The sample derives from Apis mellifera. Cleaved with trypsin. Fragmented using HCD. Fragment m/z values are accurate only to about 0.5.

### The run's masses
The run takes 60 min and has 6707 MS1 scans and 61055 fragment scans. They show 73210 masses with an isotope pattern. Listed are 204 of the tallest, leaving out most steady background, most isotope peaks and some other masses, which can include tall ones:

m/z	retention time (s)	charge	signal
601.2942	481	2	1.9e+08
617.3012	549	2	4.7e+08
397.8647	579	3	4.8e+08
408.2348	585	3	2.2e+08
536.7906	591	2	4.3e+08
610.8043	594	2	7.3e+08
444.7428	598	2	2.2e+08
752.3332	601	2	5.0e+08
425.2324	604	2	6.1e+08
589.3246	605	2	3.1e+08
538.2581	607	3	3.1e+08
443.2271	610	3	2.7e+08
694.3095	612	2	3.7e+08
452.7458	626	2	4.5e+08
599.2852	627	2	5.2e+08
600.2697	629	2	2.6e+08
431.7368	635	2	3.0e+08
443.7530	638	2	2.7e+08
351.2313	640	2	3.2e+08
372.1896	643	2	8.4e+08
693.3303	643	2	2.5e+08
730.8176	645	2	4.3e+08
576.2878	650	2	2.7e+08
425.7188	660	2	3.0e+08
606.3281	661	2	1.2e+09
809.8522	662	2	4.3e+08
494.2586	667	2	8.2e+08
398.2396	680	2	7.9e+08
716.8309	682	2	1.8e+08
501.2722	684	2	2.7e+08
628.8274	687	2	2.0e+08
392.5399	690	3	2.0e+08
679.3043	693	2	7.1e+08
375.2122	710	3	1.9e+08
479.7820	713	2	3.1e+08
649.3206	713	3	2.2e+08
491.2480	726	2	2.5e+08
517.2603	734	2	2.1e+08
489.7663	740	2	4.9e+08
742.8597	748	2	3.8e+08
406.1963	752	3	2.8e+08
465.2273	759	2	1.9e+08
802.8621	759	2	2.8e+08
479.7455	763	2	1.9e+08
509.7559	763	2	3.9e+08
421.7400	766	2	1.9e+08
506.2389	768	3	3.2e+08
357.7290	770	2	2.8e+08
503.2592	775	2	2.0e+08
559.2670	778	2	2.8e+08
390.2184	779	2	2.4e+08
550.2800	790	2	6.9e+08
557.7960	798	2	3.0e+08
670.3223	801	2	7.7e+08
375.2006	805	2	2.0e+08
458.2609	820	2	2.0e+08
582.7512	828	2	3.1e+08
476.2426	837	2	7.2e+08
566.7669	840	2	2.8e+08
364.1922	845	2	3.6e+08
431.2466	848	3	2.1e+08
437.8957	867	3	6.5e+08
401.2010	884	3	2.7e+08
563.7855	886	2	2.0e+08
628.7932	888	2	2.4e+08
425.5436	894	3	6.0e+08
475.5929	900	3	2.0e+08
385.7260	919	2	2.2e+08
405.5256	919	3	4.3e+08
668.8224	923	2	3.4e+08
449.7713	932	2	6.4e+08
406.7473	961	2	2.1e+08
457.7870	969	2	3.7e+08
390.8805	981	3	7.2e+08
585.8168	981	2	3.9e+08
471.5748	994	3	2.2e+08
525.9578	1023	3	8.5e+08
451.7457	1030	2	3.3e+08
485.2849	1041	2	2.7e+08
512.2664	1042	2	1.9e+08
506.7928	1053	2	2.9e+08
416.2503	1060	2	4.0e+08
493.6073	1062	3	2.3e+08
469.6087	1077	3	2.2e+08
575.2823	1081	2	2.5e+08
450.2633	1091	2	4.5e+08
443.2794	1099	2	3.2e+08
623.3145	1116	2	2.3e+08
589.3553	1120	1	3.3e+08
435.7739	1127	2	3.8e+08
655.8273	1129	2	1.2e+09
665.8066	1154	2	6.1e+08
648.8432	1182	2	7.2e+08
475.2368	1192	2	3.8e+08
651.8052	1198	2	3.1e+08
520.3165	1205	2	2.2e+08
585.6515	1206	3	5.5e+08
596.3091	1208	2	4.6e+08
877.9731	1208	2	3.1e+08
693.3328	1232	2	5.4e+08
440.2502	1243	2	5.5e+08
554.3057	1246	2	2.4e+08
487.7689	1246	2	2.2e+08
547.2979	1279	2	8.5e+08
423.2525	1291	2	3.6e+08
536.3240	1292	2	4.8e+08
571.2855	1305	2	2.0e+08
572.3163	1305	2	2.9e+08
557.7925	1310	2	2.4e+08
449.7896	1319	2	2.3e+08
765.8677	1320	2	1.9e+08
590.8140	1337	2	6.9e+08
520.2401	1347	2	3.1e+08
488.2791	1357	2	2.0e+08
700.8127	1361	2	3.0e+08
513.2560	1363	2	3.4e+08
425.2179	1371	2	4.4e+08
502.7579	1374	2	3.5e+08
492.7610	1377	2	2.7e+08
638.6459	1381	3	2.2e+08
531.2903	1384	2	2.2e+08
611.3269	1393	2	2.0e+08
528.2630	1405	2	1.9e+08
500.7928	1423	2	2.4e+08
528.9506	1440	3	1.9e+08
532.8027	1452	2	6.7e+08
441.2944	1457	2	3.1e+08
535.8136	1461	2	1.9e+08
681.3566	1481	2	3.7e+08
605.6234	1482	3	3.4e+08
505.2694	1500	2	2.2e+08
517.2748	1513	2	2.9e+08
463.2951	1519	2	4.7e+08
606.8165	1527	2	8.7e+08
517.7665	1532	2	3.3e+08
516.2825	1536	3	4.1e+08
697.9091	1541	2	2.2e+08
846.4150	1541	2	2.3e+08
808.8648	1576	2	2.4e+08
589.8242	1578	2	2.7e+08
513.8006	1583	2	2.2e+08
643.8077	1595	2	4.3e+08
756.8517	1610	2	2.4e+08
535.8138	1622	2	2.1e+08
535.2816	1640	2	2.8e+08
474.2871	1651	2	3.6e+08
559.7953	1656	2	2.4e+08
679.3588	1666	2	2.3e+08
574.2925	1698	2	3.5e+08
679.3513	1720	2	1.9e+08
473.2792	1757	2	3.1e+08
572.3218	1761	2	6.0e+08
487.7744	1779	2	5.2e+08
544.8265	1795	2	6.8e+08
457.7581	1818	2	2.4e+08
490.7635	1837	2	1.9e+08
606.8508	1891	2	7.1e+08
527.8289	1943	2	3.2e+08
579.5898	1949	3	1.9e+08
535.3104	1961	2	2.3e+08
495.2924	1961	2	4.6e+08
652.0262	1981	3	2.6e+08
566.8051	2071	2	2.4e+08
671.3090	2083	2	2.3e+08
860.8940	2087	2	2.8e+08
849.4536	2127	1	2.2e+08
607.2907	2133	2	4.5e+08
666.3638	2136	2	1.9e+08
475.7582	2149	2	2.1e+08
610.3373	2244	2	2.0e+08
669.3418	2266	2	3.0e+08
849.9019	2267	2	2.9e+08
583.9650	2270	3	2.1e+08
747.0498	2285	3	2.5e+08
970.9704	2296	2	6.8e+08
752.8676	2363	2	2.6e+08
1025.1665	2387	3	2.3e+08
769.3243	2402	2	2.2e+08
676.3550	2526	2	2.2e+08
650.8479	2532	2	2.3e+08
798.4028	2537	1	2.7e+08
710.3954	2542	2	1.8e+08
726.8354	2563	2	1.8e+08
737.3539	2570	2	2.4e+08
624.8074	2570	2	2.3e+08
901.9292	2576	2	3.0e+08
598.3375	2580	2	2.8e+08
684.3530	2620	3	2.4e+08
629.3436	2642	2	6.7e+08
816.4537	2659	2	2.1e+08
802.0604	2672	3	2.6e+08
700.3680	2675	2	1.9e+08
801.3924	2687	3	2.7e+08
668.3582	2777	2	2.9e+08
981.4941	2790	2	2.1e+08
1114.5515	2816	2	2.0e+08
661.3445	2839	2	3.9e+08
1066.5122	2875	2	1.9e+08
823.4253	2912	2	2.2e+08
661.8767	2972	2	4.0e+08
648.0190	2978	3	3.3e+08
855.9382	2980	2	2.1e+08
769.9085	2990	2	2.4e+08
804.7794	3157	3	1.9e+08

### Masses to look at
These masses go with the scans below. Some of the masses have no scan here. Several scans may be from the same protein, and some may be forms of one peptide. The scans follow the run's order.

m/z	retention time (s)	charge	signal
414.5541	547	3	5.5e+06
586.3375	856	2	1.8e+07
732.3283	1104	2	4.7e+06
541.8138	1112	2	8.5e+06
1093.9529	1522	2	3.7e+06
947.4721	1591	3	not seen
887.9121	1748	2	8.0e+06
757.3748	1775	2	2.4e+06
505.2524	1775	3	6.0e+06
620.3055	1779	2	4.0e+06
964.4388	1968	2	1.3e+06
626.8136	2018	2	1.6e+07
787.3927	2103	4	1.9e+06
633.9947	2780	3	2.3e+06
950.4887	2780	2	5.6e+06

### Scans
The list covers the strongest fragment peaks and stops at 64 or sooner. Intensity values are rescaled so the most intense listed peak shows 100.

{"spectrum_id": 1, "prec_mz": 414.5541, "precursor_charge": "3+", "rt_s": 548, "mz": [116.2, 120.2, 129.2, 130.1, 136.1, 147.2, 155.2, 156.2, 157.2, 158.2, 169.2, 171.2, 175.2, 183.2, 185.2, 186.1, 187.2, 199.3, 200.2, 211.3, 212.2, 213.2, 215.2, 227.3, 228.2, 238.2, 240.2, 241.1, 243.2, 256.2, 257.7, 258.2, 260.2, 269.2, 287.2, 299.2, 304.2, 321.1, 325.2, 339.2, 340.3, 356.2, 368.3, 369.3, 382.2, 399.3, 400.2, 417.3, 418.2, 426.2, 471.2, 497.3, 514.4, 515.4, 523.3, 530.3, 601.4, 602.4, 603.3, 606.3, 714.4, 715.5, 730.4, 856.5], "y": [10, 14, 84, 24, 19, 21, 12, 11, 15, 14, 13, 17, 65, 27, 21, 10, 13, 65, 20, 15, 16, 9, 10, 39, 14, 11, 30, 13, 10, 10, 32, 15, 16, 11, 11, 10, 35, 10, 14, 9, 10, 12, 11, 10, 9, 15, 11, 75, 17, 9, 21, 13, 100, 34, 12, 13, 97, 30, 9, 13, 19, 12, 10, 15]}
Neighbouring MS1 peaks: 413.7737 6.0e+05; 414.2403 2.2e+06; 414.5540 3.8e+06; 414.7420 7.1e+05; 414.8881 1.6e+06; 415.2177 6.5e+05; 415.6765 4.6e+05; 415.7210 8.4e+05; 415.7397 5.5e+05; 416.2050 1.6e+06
Annotation: y1-H2O at 157.2, y1 at 175.2, b2-H2O at 240.2, y4^2+ at 257.7, b2 at 258.2, y2-NH3 at 287.2, y2 at 304.2, b3-H2O at 368.3, y3-H2O at 399.3, y3 at 417.3, y3 13C at 418.2, y4-NH3 at 497.3, y4 at 514.4, y4 13C at 515.4, y5 at 601.4, y5 13C at 602.4, y8 at 856.5
Call: QEKPGTSPLER (confidence 99%)

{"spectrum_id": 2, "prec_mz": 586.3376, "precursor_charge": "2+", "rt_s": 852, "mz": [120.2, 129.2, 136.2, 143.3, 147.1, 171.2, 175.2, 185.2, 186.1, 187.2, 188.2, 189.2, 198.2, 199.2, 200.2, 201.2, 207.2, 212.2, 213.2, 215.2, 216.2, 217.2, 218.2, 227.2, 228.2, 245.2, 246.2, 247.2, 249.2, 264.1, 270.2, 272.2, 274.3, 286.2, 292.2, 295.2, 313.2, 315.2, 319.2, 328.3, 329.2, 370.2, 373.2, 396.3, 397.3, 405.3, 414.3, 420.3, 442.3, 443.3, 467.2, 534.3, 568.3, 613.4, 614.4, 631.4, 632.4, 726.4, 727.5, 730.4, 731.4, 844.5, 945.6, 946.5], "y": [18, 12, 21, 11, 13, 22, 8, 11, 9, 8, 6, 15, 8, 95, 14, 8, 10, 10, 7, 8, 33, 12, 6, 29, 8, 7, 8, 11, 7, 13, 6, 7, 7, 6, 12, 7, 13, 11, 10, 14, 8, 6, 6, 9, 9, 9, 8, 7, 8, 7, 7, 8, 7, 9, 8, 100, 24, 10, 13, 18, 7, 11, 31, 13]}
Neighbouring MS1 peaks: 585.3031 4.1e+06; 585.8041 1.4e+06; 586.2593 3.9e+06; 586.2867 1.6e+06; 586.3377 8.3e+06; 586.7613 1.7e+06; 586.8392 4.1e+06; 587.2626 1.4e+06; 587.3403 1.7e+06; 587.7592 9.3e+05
Annotation: y1-H2O at 129.2, y1 at 147.1, a2 at 199.2, y2 at 218.2, b2 at 227.2, y3 at 319.2, b3 at 328.3, a4 at 414.3, y4 at 420.3, b4 at 442.3, y5 at 534.3, y6-H2O at 613.4, y6 at 631.4, y6 13C at 632.4, y7 at 730.4, y7 13C at 731.4, y8 at 844.5, y9 at 945.6, y9 13C at 946.5
Call: LITNVPNTTAK (confidence 99%)

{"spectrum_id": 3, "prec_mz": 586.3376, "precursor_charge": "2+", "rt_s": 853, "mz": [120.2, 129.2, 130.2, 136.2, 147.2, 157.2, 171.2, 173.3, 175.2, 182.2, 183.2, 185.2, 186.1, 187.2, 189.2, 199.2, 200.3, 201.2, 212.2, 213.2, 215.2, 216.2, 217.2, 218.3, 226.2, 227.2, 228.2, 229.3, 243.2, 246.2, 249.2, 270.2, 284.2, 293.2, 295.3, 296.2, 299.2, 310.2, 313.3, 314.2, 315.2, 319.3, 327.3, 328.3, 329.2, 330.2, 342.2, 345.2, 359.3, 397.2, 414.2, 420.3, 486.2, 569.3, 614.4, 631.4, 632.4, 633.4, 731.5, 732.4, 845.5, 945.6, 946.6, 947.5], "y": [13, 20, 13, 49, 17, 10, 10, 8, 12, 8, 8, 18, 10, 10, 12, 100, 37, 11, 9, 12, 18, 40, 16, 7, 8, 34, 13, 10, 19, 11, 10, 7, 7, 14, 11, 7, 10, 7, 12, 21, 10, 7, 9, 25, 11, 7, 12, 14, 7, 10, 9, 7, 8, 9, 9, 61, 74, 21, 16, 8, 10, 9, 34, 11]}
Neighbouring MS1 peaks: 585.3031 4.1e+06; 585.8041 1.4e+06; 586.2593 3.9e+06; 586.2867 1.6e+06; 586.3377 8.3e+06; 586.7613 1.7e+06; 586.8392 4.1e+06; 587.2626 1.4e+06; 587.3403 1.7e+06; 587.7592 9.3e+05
Same precursor as scan 2 and at about the same time. Shared peaks include scan 2's b2, b3, y1, y3, y4, y6 and y9.
Annotation: y1-H2O at 129.2, y1 at 147.2, a2 at 199.2, b2 at 227.2, b3-H2O at 310.2, y3 at 319.3, b3 at 328.3, y4 at 420.3, y6-NH3 at 614.4, y6 at 631.4, y9 at 945.6
Call: LITNVPNTTAK (confidence 99%)

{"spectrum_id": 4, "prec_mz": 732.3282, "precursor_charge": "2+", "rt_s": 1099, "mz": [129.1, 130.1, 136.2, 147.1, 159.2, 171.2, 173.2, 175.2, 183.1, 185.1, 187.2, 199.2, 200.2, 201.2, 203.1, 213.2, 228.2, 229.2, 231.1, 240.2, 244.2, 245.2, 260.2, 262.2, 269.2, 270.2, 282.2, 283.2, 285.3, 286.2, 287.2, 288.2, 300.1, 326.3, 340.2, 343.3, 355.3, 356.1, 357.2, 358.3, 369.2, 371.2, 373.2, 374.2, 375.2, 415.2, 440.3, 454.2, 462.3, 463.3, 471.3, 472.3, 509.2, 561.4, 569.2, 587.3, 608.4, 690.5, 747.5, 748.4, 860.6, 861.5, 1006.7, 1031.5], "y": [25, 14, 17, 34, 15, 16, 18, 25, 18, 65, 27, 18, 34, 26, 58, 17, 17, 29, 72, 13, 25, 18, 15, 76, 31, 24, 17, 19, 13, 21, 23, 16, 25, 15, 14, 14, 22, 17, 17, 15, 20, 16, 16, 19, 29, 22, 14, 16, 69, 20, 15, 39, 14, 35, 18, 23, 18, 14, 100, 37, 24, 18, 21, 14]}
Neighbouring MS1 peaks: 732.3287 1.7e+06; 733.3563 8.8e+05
Annotation: y1-H2O at 129.1, y1 at 147.1, a2 at 203.1, b2 at 231.1, y2-H2O at 244.2, y2 at 262.2, b3-H2O at 300.1, y3 at 375.2, b4-H2O at 415.2, y4 at 462.3, y4 13C at 463.3, y5 at 561.4, b6-NH3 at 587.3, y6 at 690.5, y7 at 747.5, y7 13C at 748.4, y8 at 860.6, y10 at 1031.5
Call: DDSDGNIGEVSIDK (confidence 99%)

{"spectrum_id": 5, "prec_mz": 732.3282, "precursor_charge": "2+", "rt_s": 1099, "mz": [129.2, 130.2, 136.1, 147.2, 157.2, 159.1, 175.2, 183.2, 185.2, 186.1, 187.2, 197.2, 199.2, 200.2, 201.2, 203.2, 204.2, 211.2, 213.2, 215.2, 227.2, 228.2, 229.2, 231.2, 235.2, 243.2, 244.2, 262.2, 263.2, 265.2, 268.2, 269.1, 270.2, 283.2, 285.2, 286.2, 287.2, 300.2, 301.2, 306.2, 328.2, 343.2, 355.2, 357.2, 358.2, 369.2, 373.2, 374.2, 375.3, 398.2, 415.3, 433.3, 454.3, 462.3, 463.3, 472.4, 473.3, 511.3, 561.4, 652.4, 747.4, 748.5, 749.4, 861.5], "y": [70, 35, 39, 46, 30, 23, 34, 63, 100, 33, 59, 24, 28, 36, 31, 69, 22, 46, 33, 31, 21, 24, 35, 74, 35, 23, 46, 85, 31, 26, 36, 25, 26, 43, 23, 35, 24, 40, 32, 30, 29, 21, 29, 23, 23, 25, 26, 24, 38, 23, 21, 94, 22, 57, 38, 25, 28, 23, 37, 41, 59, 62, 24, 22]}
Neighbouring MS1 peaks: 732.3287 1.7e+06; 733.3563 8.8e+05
Same precursor as scan 4 and at about the same time. Recurring here: that scan's b2, y1, y2, y3, y4, y5 and y7.
Annotation: y1 at 147.2, a2 at 203.2, b2 at 231.2, y2 at 262.2, y3-H2O at 357.2, y3 at 375.3, y4 at 462.3, y5 at 561.4, y7 at 747.4
Call: DDSDGNIGEVSIDK (confidence 99%)

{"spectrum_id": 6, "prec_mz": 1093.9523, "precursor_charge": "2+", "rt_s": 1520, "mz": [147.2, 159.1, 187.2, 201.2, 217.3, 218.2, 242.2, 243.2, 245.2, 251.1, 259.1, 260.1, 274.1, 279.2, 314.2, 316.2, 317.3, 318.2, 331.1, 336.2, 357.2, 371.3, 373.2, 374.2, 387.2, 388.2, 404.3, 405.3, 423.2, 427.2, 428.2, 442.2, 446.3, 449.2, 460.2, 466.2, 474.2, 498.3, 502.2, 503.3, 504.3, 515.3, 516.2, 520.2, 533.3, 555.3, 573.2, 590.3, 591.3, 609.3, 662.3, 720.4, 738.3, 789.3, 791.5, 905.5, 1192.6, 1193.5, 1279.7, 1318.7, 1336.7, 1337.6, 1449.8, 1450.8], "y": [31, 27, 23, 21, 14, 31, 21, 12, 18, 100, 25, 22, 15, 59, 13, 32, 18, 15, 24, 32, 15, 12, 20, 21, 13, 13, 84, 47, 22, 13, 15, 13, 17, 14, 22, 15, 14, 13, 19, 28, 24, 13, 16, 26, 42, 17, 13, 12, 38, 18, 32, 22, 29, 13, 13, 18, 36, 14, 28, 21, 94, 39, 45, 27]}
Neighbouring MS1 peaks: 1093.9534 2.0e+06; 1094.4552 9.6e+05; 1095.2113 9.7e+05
Annotation: y1 at 147.2, immonium W at 159.1, y2-NH3 at 201.2, y2 at 218.2, a2 at 251.1, b2 at 279.2, b3 at 336.2, y3-NH3 at 387.2, y3 at 404.3, b4 at 423.2, y4-H2O at 515.3, b5-H2O at 520.2, y4 at 533.3, b6-H2O at 591.3, b6 at 609.3, y5 at 662.3, b7-H2O at 720.4, b7 at 738.3, y6 at 791.5, y7 at 905.5, y10 at 1192.6, y10 13C at 1193.5, y11 at 1279.7, y12 at 1336.7, y12 13C at 1337.6, y13 at 1449.8, y13 13C at 1450.8
Call: DYGSDAELGSGTENEEEWAK (confidence 99%)

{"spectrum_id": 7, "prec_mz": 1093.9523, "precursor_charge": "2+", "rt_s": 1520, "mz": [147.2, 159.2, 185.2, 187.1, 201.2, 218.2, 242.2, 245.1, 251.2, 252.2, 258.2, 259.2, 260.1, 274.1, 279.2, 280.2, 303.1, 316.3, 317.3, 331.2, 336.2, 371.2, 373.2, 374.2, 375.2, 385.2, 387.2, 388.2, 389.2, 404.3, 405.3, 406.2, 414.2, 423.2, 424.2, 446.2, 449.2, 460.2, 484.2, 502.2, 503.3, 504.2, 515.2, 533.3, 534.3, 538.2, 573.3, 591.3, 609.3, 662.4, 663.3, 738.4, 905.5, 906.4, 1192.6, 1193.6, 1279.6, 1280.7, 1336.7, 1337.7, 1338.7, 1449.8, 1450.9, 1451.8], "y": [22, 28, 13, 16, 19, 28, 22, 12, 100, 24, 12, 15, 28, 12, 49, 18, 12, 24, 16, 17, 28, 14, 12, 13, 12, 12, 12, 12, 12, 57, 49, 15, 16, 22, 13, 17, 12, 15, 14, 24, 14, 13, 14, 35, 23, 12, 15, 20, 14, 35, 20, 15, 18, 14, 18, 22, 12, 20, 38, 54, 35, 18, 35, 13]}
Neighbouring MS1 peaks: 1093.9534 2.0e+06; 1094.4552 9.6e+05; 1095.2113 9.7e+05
Same precursor as scan 6 and at about the same time. The peaks in common include that scan's y3, y4, y5, y7, y10, y11, y12 and y13.
Annotation: y1 at 147.2, immonium W at 159.2, y2-NH3 at 201.2, y2 at 218.2, a2 at 251.2, b2 at 279.2, b3 at 336.2, y3-NH3 at 387.2, y3 at 404.3, b4 at 423.2, y4 at 533.3, b5 at 538.2, b6-H2O at 591.3, b6 at 609.3, y5 at 662.4, b7 at 738.4, y7 at 905.5, y10 at 1192.6, y11 at 1279.6, y12 at 1336.7, y13 at 1449.8
Call: DYGSDAELGSGTENEEEWAK (confidence 99%)

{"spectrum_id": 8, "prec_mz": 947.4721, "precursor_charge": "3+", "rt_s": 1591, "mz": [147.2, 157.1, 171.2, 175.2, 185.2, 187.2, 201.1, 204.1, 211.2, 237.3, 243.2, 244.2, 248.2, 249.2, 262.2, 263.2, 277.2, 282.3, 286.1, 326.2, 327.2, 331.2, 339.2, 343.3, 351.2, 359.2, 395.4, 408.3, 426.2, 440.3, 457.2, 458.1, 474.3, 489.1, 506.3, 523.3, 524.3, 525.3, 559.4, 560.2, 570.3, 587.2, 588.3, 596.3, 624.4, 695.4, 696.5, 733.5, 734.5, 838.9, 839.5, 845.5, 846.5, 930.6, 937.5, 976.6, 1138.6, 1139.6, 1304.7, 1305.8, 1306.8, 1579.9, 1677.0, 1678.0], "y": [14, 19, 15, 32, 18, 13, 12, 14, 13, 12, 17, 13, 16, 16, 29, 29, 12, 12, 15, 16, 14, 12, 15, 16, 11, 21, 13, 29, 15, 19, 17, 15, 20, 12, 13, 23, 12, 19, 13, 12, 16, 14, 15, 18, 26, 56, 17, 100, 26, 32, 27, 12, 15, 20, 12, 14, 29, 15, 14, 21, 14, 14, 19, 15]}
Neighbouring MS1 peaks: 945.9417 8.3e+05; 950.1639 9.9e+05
Annotation: y1-H2O at 157.1, y1 at 175.2, b2 at 237.3, b5 at 525.3, b6 at 624.4, b7 at 695.4, b7 13C at 696.5, y17^2+ at 838.9, y8 at 937.5, b10 at 976.6, y11 at 1138.6, y11 13C at 1139.6, y16 at 1579.9, y17 at 1677.0, y17 13C at 1678.0
Call: VHSSNVAPLASTPPGSSLGSGSGSQQFQR (confidence 85%)

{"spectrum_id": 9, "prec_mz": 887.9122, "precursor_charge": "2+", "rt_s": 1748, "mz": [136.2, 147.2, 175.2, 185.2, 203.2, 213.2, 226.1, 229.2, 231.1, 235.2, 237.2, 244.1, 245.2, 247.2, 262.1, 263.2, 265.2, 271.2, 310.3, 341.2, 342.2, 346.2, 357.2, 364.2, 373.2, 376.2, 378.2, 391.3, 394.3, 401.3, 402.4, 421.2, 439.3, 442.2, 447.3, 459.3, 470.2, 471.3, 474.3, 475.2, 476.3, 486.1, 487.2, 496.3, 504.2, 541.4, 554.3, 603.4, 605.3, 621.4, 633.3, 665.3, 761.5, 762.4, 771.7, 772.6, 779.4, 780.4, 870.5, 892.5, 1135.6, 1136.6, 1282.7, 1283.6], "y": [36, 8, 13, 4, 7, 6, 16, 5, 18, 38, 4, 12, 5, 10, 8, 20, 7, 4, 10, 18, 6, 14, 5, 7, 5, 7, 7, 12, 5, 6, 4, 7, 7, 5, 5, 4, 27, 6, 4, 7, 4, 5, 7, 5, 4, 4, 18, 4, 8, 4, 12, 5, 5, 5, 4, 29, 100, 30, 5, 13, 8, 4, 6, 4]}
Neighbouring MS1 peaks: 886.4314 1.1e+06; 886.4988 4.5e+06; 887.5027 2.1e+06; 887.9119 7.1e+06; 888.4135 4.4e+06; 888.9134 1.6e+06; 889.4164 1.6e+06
Annotation: immonium Y at 136.2, y1 at 147.2, a2 at 235.2, b2 at 263.2, y2 at 310.3, b3-H2O at 346.2, b3 at 364.2, y3-H2O at 421.2, y3 at 439.3, b4-H2O at 475.2, y4 at 554.3, y5-NH3 at 665.3, y6-H2O at 761.5, y6-NH3 at 762.4, y6 at 779.4, y6 13C at 780.4, y7 at 892.5, y9 at 1135.6, y9 13C at 1136.6, y10 at 1282.7, y10 13C at 1283.6
Call: VYTEFNEIPQDEYK (confidence 99%)

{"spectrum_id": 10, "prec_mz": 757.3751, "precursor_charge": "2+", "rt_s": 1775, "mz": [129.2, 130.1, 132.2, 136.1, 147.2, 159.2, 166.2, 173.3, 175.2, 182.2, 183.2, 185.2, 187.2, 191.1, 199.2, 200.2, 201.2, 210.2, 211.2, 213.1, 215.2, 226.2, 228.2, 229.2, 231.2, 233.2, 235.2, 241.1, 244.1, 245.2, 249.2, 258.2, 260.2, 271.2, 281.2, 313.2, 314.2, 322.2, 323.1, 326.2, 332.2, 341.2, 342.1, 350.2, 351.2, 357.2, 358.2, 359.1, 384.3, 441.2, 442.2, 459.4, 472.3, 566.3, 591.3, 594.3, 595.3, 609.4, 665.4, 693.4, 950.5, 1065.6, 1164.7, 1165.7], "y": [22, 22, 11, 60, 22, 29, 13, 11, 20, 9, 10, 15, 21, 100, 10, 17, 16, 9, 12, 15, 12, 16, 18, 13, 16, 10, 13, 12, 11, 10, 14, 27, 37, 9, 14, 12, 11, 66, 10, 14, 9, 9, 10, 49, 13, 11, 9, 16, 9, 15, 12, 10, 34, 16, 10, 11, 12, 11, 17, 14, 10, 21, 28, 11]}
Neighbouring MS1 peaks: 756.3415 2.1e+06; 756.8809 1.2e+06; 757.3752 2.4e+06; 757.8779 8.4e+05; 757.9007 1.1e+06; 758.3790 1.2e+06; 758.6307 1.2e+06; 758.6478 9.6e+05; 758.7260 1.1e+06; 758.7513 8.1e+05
Annotation: y1-H2O at 129.2, y1 at 147.2, immonium W at 159.2, y2 at 260.2, a2 at 322.2, b2-H2O at 332.2, b2 at 350.2, b2 13C at 351.2, y4 at 472.3, y5 at 609.4, y8 at 950.5, y9 at 1065.6, y10 at 1164.7, y10 13C at 1165.7
Call: YWVDINNHPDLK (confidence 99%)

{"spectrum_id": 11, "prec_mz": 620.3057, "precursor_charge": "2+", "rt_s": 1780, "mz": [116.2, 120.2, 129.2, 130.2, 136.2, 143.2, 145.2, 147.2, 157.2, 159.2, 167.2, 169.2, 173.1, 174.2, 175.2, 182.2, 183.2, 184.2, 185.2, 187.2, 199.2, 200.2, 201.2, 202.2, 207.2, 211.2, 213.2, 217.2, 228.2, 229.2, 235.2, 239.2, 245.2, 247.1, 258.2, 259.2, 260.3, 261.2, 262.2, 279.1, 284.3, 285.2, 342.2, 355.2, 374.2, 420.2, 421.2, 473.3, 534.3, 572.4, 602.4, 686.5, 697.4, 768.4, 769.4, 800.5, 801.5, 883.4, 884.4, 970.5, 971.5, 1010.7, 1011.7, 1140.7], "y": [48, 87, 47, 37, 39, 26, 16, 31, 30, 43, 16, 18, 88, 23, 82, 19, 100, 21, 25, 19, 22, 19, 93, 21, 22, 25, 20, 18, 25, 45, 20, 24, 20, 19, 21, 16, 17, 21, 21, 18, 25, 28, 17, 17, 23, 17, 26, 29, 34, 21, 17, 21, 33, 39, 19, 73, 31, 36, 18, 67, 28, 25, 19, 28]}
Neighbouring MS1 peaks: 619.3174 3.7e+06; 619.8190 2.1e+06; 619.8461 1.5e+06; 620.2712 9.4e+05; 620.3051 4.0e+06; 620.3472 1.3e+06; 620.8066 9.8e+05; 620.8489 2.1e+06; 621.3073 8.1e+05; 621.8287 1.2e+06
Annotation: a2 at 129.2, immonium Y at 136.2, b2 at 157.2, y1 at 175.2, y3 at 421.2, y4 at 534.3, y5 at 697.4, y6 at 768.4, y6 13C at 769.4, y7 at 883.4, y7 13C at 884.4, y8 at 970.5, y8 13C at 971.5, y10 at 1140.7
Call: VGLSDAYIMDR (confidence 99%)

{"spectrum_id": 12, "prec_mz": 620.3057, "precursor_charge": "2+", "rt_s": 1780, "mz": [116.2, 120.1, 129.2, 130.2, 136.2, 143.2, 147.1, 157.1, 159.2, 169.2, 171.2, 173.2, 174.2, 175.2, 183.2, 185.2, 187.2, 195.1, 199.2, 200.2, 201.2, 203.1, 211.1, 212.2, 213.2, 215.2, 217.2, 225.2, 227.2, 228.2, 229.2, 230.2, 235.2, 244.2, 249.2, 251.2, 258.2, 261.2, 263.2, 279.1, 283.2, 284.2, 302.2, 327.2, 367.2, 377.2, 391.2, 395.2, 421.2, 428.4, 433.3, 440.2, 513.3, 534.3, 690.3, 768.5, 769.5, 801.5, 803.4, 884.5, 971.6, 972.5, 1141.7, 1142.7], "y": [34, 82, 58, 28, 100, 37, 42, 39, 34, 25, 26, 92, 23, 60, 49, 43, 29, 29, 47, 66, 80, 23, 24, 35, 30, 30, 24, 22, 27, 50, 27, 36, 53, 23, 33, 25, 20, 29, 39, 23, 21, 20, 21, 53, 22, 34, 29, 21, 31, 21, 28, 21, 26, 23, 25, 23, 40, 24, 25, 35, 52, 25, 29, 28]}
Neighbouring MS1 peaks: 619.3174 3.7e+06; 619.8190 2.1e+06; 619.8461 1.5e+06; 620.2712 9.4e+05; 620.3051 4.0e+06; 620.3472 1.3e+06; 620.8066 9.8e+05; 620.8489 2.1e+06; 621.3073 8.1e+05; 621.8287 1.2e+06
The same precursor as scan 11 and at about the same time. Shared peaks include that scan's b2, y1, y3, y4 and y6.
Annotation: a2 at 129.2, immonium Y at 136.2, b2 at 157.1, y1 at 175.2, y3 at 421.2, y4 at 534.3, y6 at 768.5, b8-H2O at 801.5
Call: VGLSDAYIMDR (confidence 90%)

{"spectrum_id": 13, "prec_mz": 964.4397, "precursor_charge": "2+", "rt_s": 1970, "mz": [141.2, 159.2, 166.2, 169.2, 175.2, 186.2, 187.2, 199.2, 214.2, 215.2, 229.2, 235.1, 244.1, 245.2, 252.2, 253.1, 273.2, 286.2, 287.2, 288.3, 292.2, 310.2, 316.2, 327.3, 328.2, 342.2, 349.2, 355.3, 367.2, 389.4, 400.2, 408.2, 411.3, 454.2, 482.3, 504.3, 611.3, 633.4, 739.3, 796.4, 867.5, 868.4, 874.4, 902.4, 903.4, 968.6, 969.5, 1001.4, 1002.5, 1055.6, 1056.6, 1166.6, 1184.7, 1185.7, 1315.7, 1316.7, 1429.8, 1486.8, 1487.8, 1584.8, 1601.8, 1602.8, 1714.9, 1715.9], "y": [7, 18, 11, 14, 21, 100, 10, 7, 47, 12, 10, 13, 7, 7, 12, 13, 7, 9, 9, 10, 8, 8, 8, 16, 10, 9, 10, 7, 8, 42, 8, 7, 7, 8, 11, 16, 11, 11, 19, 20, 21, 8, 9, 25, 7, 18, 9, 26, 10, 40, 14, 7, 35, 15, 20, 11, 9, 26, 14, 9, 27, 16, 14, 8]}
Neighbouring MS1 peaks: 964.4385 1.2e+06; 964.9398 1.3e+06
Annotation: y1 at 175.2, a2 at 186.2, b2 at 214.2, y2 at 288.3, b3-NH3 at 310.2, b3 at 327.3, y3 at 389.4, b5-NH3 at 482.3, y4 at 504.3, y5 at 633.4, y6 at 796.4, y7 at 867.5, y7 13C at 868.4, y8 at 968.6, y8 13C at 969.5, y9 at 1055.6, y9 13C at 1056.6, y10-H2O at 1166.6, y10 at 1184.7, y10 13C at 1185.7, y11 at 1315.7, y11 13C at 1316.7, y12 at 1429.8, y13 at 1486.8, y13 13C at 1487.8, y14-NH3 at 1584.8, y14 at 1601.8, y14 13C at 1602.8, y15 at 1714.9, y15 13C at 1715.9
Call: NVLDGNMESTAYEDTLR (confidence 99%)

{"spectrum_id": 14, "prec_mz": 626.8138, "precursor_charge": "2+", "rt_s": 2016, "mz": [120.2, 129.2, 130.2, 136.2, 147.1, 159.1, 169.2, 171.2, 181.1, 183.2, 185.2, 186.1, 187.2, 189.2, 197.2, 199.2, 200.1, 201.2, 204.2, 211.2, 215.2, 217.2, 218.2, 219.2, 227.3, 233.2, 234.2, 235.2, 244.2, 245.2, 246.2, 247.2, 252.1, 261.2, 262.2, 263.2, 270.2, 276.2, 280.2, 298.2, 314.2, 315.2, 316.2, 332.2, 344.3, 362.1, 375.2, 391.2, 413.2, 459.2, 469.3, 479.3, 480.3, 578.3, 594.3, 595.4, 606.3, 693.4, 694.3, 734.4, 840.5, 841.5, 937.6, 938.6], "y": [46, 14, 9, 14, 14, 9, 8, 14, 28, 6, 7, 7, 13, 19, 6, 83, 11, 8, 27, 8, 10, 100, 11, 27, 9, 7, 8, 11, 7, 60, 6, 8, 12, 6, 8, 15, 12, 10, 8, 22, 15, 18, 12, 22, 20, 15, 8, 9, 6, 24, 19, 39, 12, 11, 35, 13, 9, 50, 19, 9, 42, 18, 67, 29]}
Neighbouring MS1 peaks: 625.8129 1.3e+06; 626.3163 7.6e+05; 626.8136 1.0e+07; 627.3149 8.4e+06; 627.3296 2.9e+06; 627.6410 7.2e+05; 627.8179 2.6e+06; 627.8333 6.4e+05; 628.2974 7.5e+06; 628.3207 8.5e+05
Annotation: immonium F at 120.2, y1-H2O at 129.2, y1 at 147.1, y2-H2O at 186.1, y2-NH3 at 187.2, a2 at 189.2, b2-H2O at 199.2, y2 at 204.2, b2 at 217.2, b3-H2O at 298.2, y3-H2O at 314.2, y3-NH3 at 315.2, b3 at 316.2, y3 at 332.2, b4 at 413.2, y8^2+ at 469.3, y4 at 479.3, y4 13C at 480.3, y5 at 594.3, y5 13C at 595.4, y6 at 693.4, y6 13C at 694.3, y7 at 840.5, y7 13C at 841.5, y8 at 937.6, y8 13C at 938.6
Call: ESVPFVDFQGK (confidence 99%)

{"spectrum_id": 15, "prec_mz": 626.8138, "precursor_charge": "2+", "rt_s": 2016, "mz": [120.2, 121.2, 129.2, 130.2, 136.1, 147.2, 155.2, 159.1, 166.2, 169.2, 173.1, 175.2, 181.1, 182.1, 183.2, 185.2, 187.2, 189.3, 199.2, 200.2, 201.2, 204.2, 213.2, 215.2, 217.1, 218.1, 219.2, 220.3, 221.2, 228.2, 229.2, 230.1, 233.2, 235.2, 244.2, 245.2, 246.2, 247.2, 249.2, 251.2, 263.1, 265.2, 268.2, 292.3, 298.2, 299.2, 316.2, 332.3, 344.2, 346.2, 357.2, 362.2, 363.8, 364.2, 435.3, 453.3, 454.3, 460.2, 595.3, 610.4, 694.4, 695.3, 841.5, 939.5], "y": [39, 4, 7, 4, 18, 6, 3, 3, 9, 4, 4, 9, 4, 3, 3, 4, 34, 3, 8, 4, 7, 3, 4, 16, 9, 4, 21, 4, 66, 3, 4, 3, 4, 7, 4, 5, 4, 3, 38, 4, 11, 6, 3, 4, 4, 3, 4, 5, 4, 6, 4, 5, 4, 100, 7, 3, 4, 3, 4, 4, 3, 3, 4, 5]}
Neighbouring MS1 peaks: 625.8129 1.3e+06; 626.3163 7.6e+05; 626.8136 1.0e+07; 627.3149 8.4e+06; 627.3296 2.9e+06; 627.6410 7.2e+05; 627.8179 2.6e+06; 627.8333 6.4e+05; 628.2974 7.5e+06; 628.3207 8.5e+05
The same precursor as scan 14 and at about the same time. The peaks in common include that scan's b2, b3, y1, y2 and y3.
Annotation: immonium F at 120.2, y1-H2O at 129.2, y1 at 147.2, y2-NH3 at 187.2, a2 at 189.3, b2-H2O at 199.2, y2 at 204.2, b2 at 217.1, b3-H2O at 298.2, b3 at 316.2, y3 at 332.3
Call: ESVPFVDFQGK (confidence 90%)

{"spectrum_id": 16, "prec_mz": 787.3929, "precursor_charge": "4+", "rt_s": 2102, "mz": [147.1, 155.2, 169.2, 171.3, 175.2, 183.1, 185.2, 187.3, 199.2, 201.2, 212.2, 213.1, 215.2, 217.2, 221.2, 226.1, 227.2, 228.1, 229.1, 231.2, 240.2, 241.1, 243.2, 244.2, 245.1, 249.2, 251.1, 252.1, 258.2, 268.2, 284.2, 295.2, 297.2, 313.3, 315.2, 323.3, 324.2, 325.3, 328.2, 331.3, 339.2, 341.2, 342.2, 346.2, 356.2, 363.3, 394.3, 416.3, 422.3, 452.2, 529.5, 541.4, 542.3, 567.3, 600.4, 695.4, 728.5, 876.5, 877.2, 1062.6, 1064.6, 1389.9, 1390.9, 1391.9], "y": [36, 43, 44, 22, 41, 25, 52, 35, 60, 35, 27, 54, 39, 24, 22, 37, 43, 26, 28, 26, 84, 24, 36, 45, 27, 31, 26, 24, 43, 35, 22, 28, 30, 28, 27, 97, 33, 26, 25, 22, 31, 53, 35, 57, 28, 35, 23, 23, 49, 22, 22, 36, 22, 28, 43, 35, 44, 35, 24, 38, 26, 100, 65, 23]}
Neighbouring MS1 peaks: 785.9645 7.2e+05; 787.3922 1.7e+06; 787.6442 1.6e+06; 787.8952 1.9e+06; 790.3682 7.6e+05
Annotation: y1 at 175.2, b2-H2O at 240.2, b2 at 258.2, a3 at 331.3, b3-H2O at 341.2, y3 at 416.3, y4 at 529.5, y5 at 600.4, y6 at 728.5, y16^2+ at 876.5, y10 at 1064.6, y13 at 1389.9, y13 13C at 1390.9
Call: EQTEDPGPAVIEEPQHPDLGAAHQALLQR (confidence 90%)

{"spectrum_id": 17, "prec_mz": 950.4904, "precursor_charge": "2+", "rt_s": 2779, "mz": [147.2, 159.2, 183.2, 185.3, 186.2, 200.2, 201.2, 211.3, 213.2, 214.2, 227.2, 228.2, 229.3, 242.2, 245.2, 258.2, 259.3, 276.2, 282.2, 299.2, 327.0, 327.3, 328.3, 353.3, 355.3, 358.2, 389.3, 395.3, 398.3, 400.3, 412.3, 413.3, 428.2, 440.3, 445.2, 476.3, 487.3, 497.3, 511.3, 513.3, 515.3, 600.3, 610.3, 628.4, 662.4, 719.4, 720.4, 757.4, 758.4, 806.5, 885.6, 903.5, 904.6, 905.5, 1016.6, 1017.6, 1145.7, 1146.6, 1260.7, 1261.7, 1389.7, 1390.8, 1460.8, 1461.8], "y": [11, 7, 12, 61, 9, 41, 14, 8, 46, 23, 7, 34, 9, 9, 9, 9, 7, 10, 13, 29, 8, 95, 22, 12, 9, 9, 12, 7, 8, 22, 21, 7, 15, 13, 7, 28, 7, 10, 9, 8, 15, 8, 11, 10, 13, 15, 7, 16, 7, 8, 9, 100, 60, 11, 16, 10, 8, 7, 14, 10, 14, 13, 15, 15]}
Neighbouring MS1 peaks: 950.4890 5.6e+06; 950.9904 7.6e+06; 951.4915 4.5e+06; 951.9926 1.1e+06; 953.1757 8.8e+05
Annotation: y1 at 147.2, immonium W at 159.2, a2 at 185.3, b2 at 213.2, y2-H2O at 258.2, y2 at 276.2, a3 at 299.2, b3 at 327.3, y3 at 389.3, a4 at 412.3, b4 at 440.3, y4 at 476.3, b5 at 511.3, y5 at 662.4, y6 at 719.4, y6 13C at 720.4, y7 at 806.5, y8 at 903.5, y8 13C at 904.6, y9 at 1016.6, y9 13C at 1017.6, y10 at 1145.7, y10 13C at 1146.6, y11 at 1260.7, y11 13C at 1261.7, y12 at 1389.7, y12 13C at 1390.8, y13 at 1460.8, y13 13C at 1461.8
Call: LVNLAEDELPSGWSLEK (confidence 99%)

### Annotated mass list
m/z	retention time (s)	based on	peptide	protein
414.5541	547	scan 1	QEKPGTSPLER	Plexin domain-containing protein 2 isoform X1 (A0A7M7GPP4)
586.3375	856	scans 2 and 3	LITNVPNTTAK	Restin homolog (A0A7M7GAZ3)
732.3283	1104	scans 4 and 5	DDSDGNIGEVSIDK	Plexin domain-containing protein 2 isoform X1 (A0A7M7GPP4)
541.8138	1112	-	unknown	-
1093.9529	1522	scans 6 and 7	DYGSDAELGSGTENEEEWAK	Restin homolog (A0A7M7GAZ3)
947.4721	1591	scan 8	VHSSNVAPLASTPPGSSLGSGSGSQQFQR	Paired amphipathic helix protein Sin3a (A0A7M7GU21)
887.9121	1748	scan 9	VYTEFNEIPQDEYK	Restin homolog (A0A7M7GAZ3)
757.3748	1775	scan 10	YWVDINNHPDLK	Plexin domain-containing protein 2 isoform X1 (A0A7M7GPP4)
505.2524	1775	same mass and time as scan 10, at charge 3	YWVDINNHPDLK	Plexin domain-containing protein 2 isoform X1 (A0A7M7GPP4)
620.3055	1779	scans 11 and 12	VGLSDAYIMDR	Plexin domain-containing protein 2 isoform X1 (A0A7M7GPP4)
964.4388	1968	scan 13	NVLDGNMESTAYEDTLR	Paired amphipathic helix protein Sin3a (A0A7M7GU21)
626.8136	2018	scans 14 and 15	ESVPFVDFQGK	Plexin domain-containing protein 2 isoform X1 (A0A7M7GPP4)
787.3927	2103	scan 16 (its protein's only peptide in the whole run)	EQTEDPGPAVIEEPQHPDLGAAHQALLQR	MARCH6 (rests on one peptide)
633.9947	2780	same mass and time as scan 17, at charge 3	LVNLAEDELPSGWSLEK	Restin homolog (A0A7M7GAZ3)
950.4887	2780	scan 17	LVNLAEDELPSGWSLEK	Restin homolog (A0A7M7GAZ3)

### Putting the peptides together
- Scans 1, 4, 5, 10, 11, 12, 14 and 15: 5 peptides of Plexin domain-containing protein 2 isoform X1 (LOC725788, A0A7M7GPP4). These scans cover residues 190-200, 227-240, 279-290, 424-434 and 560-570 of its 638 residues.
- Scans 2, 3, 6, 7, 9 and 17: 4 peptides of Restin homolog (LOC100576717, A0A7M7GAZ3). These scans cover residues 1166-1185, 1204-1217, 1221-1231 and 1257-1273 of its 1389 residues.
- Scans 8 and 13: 2 peptides of Paired amphipathic helix protein Sin3a (409049, A0A7M7GU21). These scans cover residues 150-178 and 1142-1158 of its 1543 residues.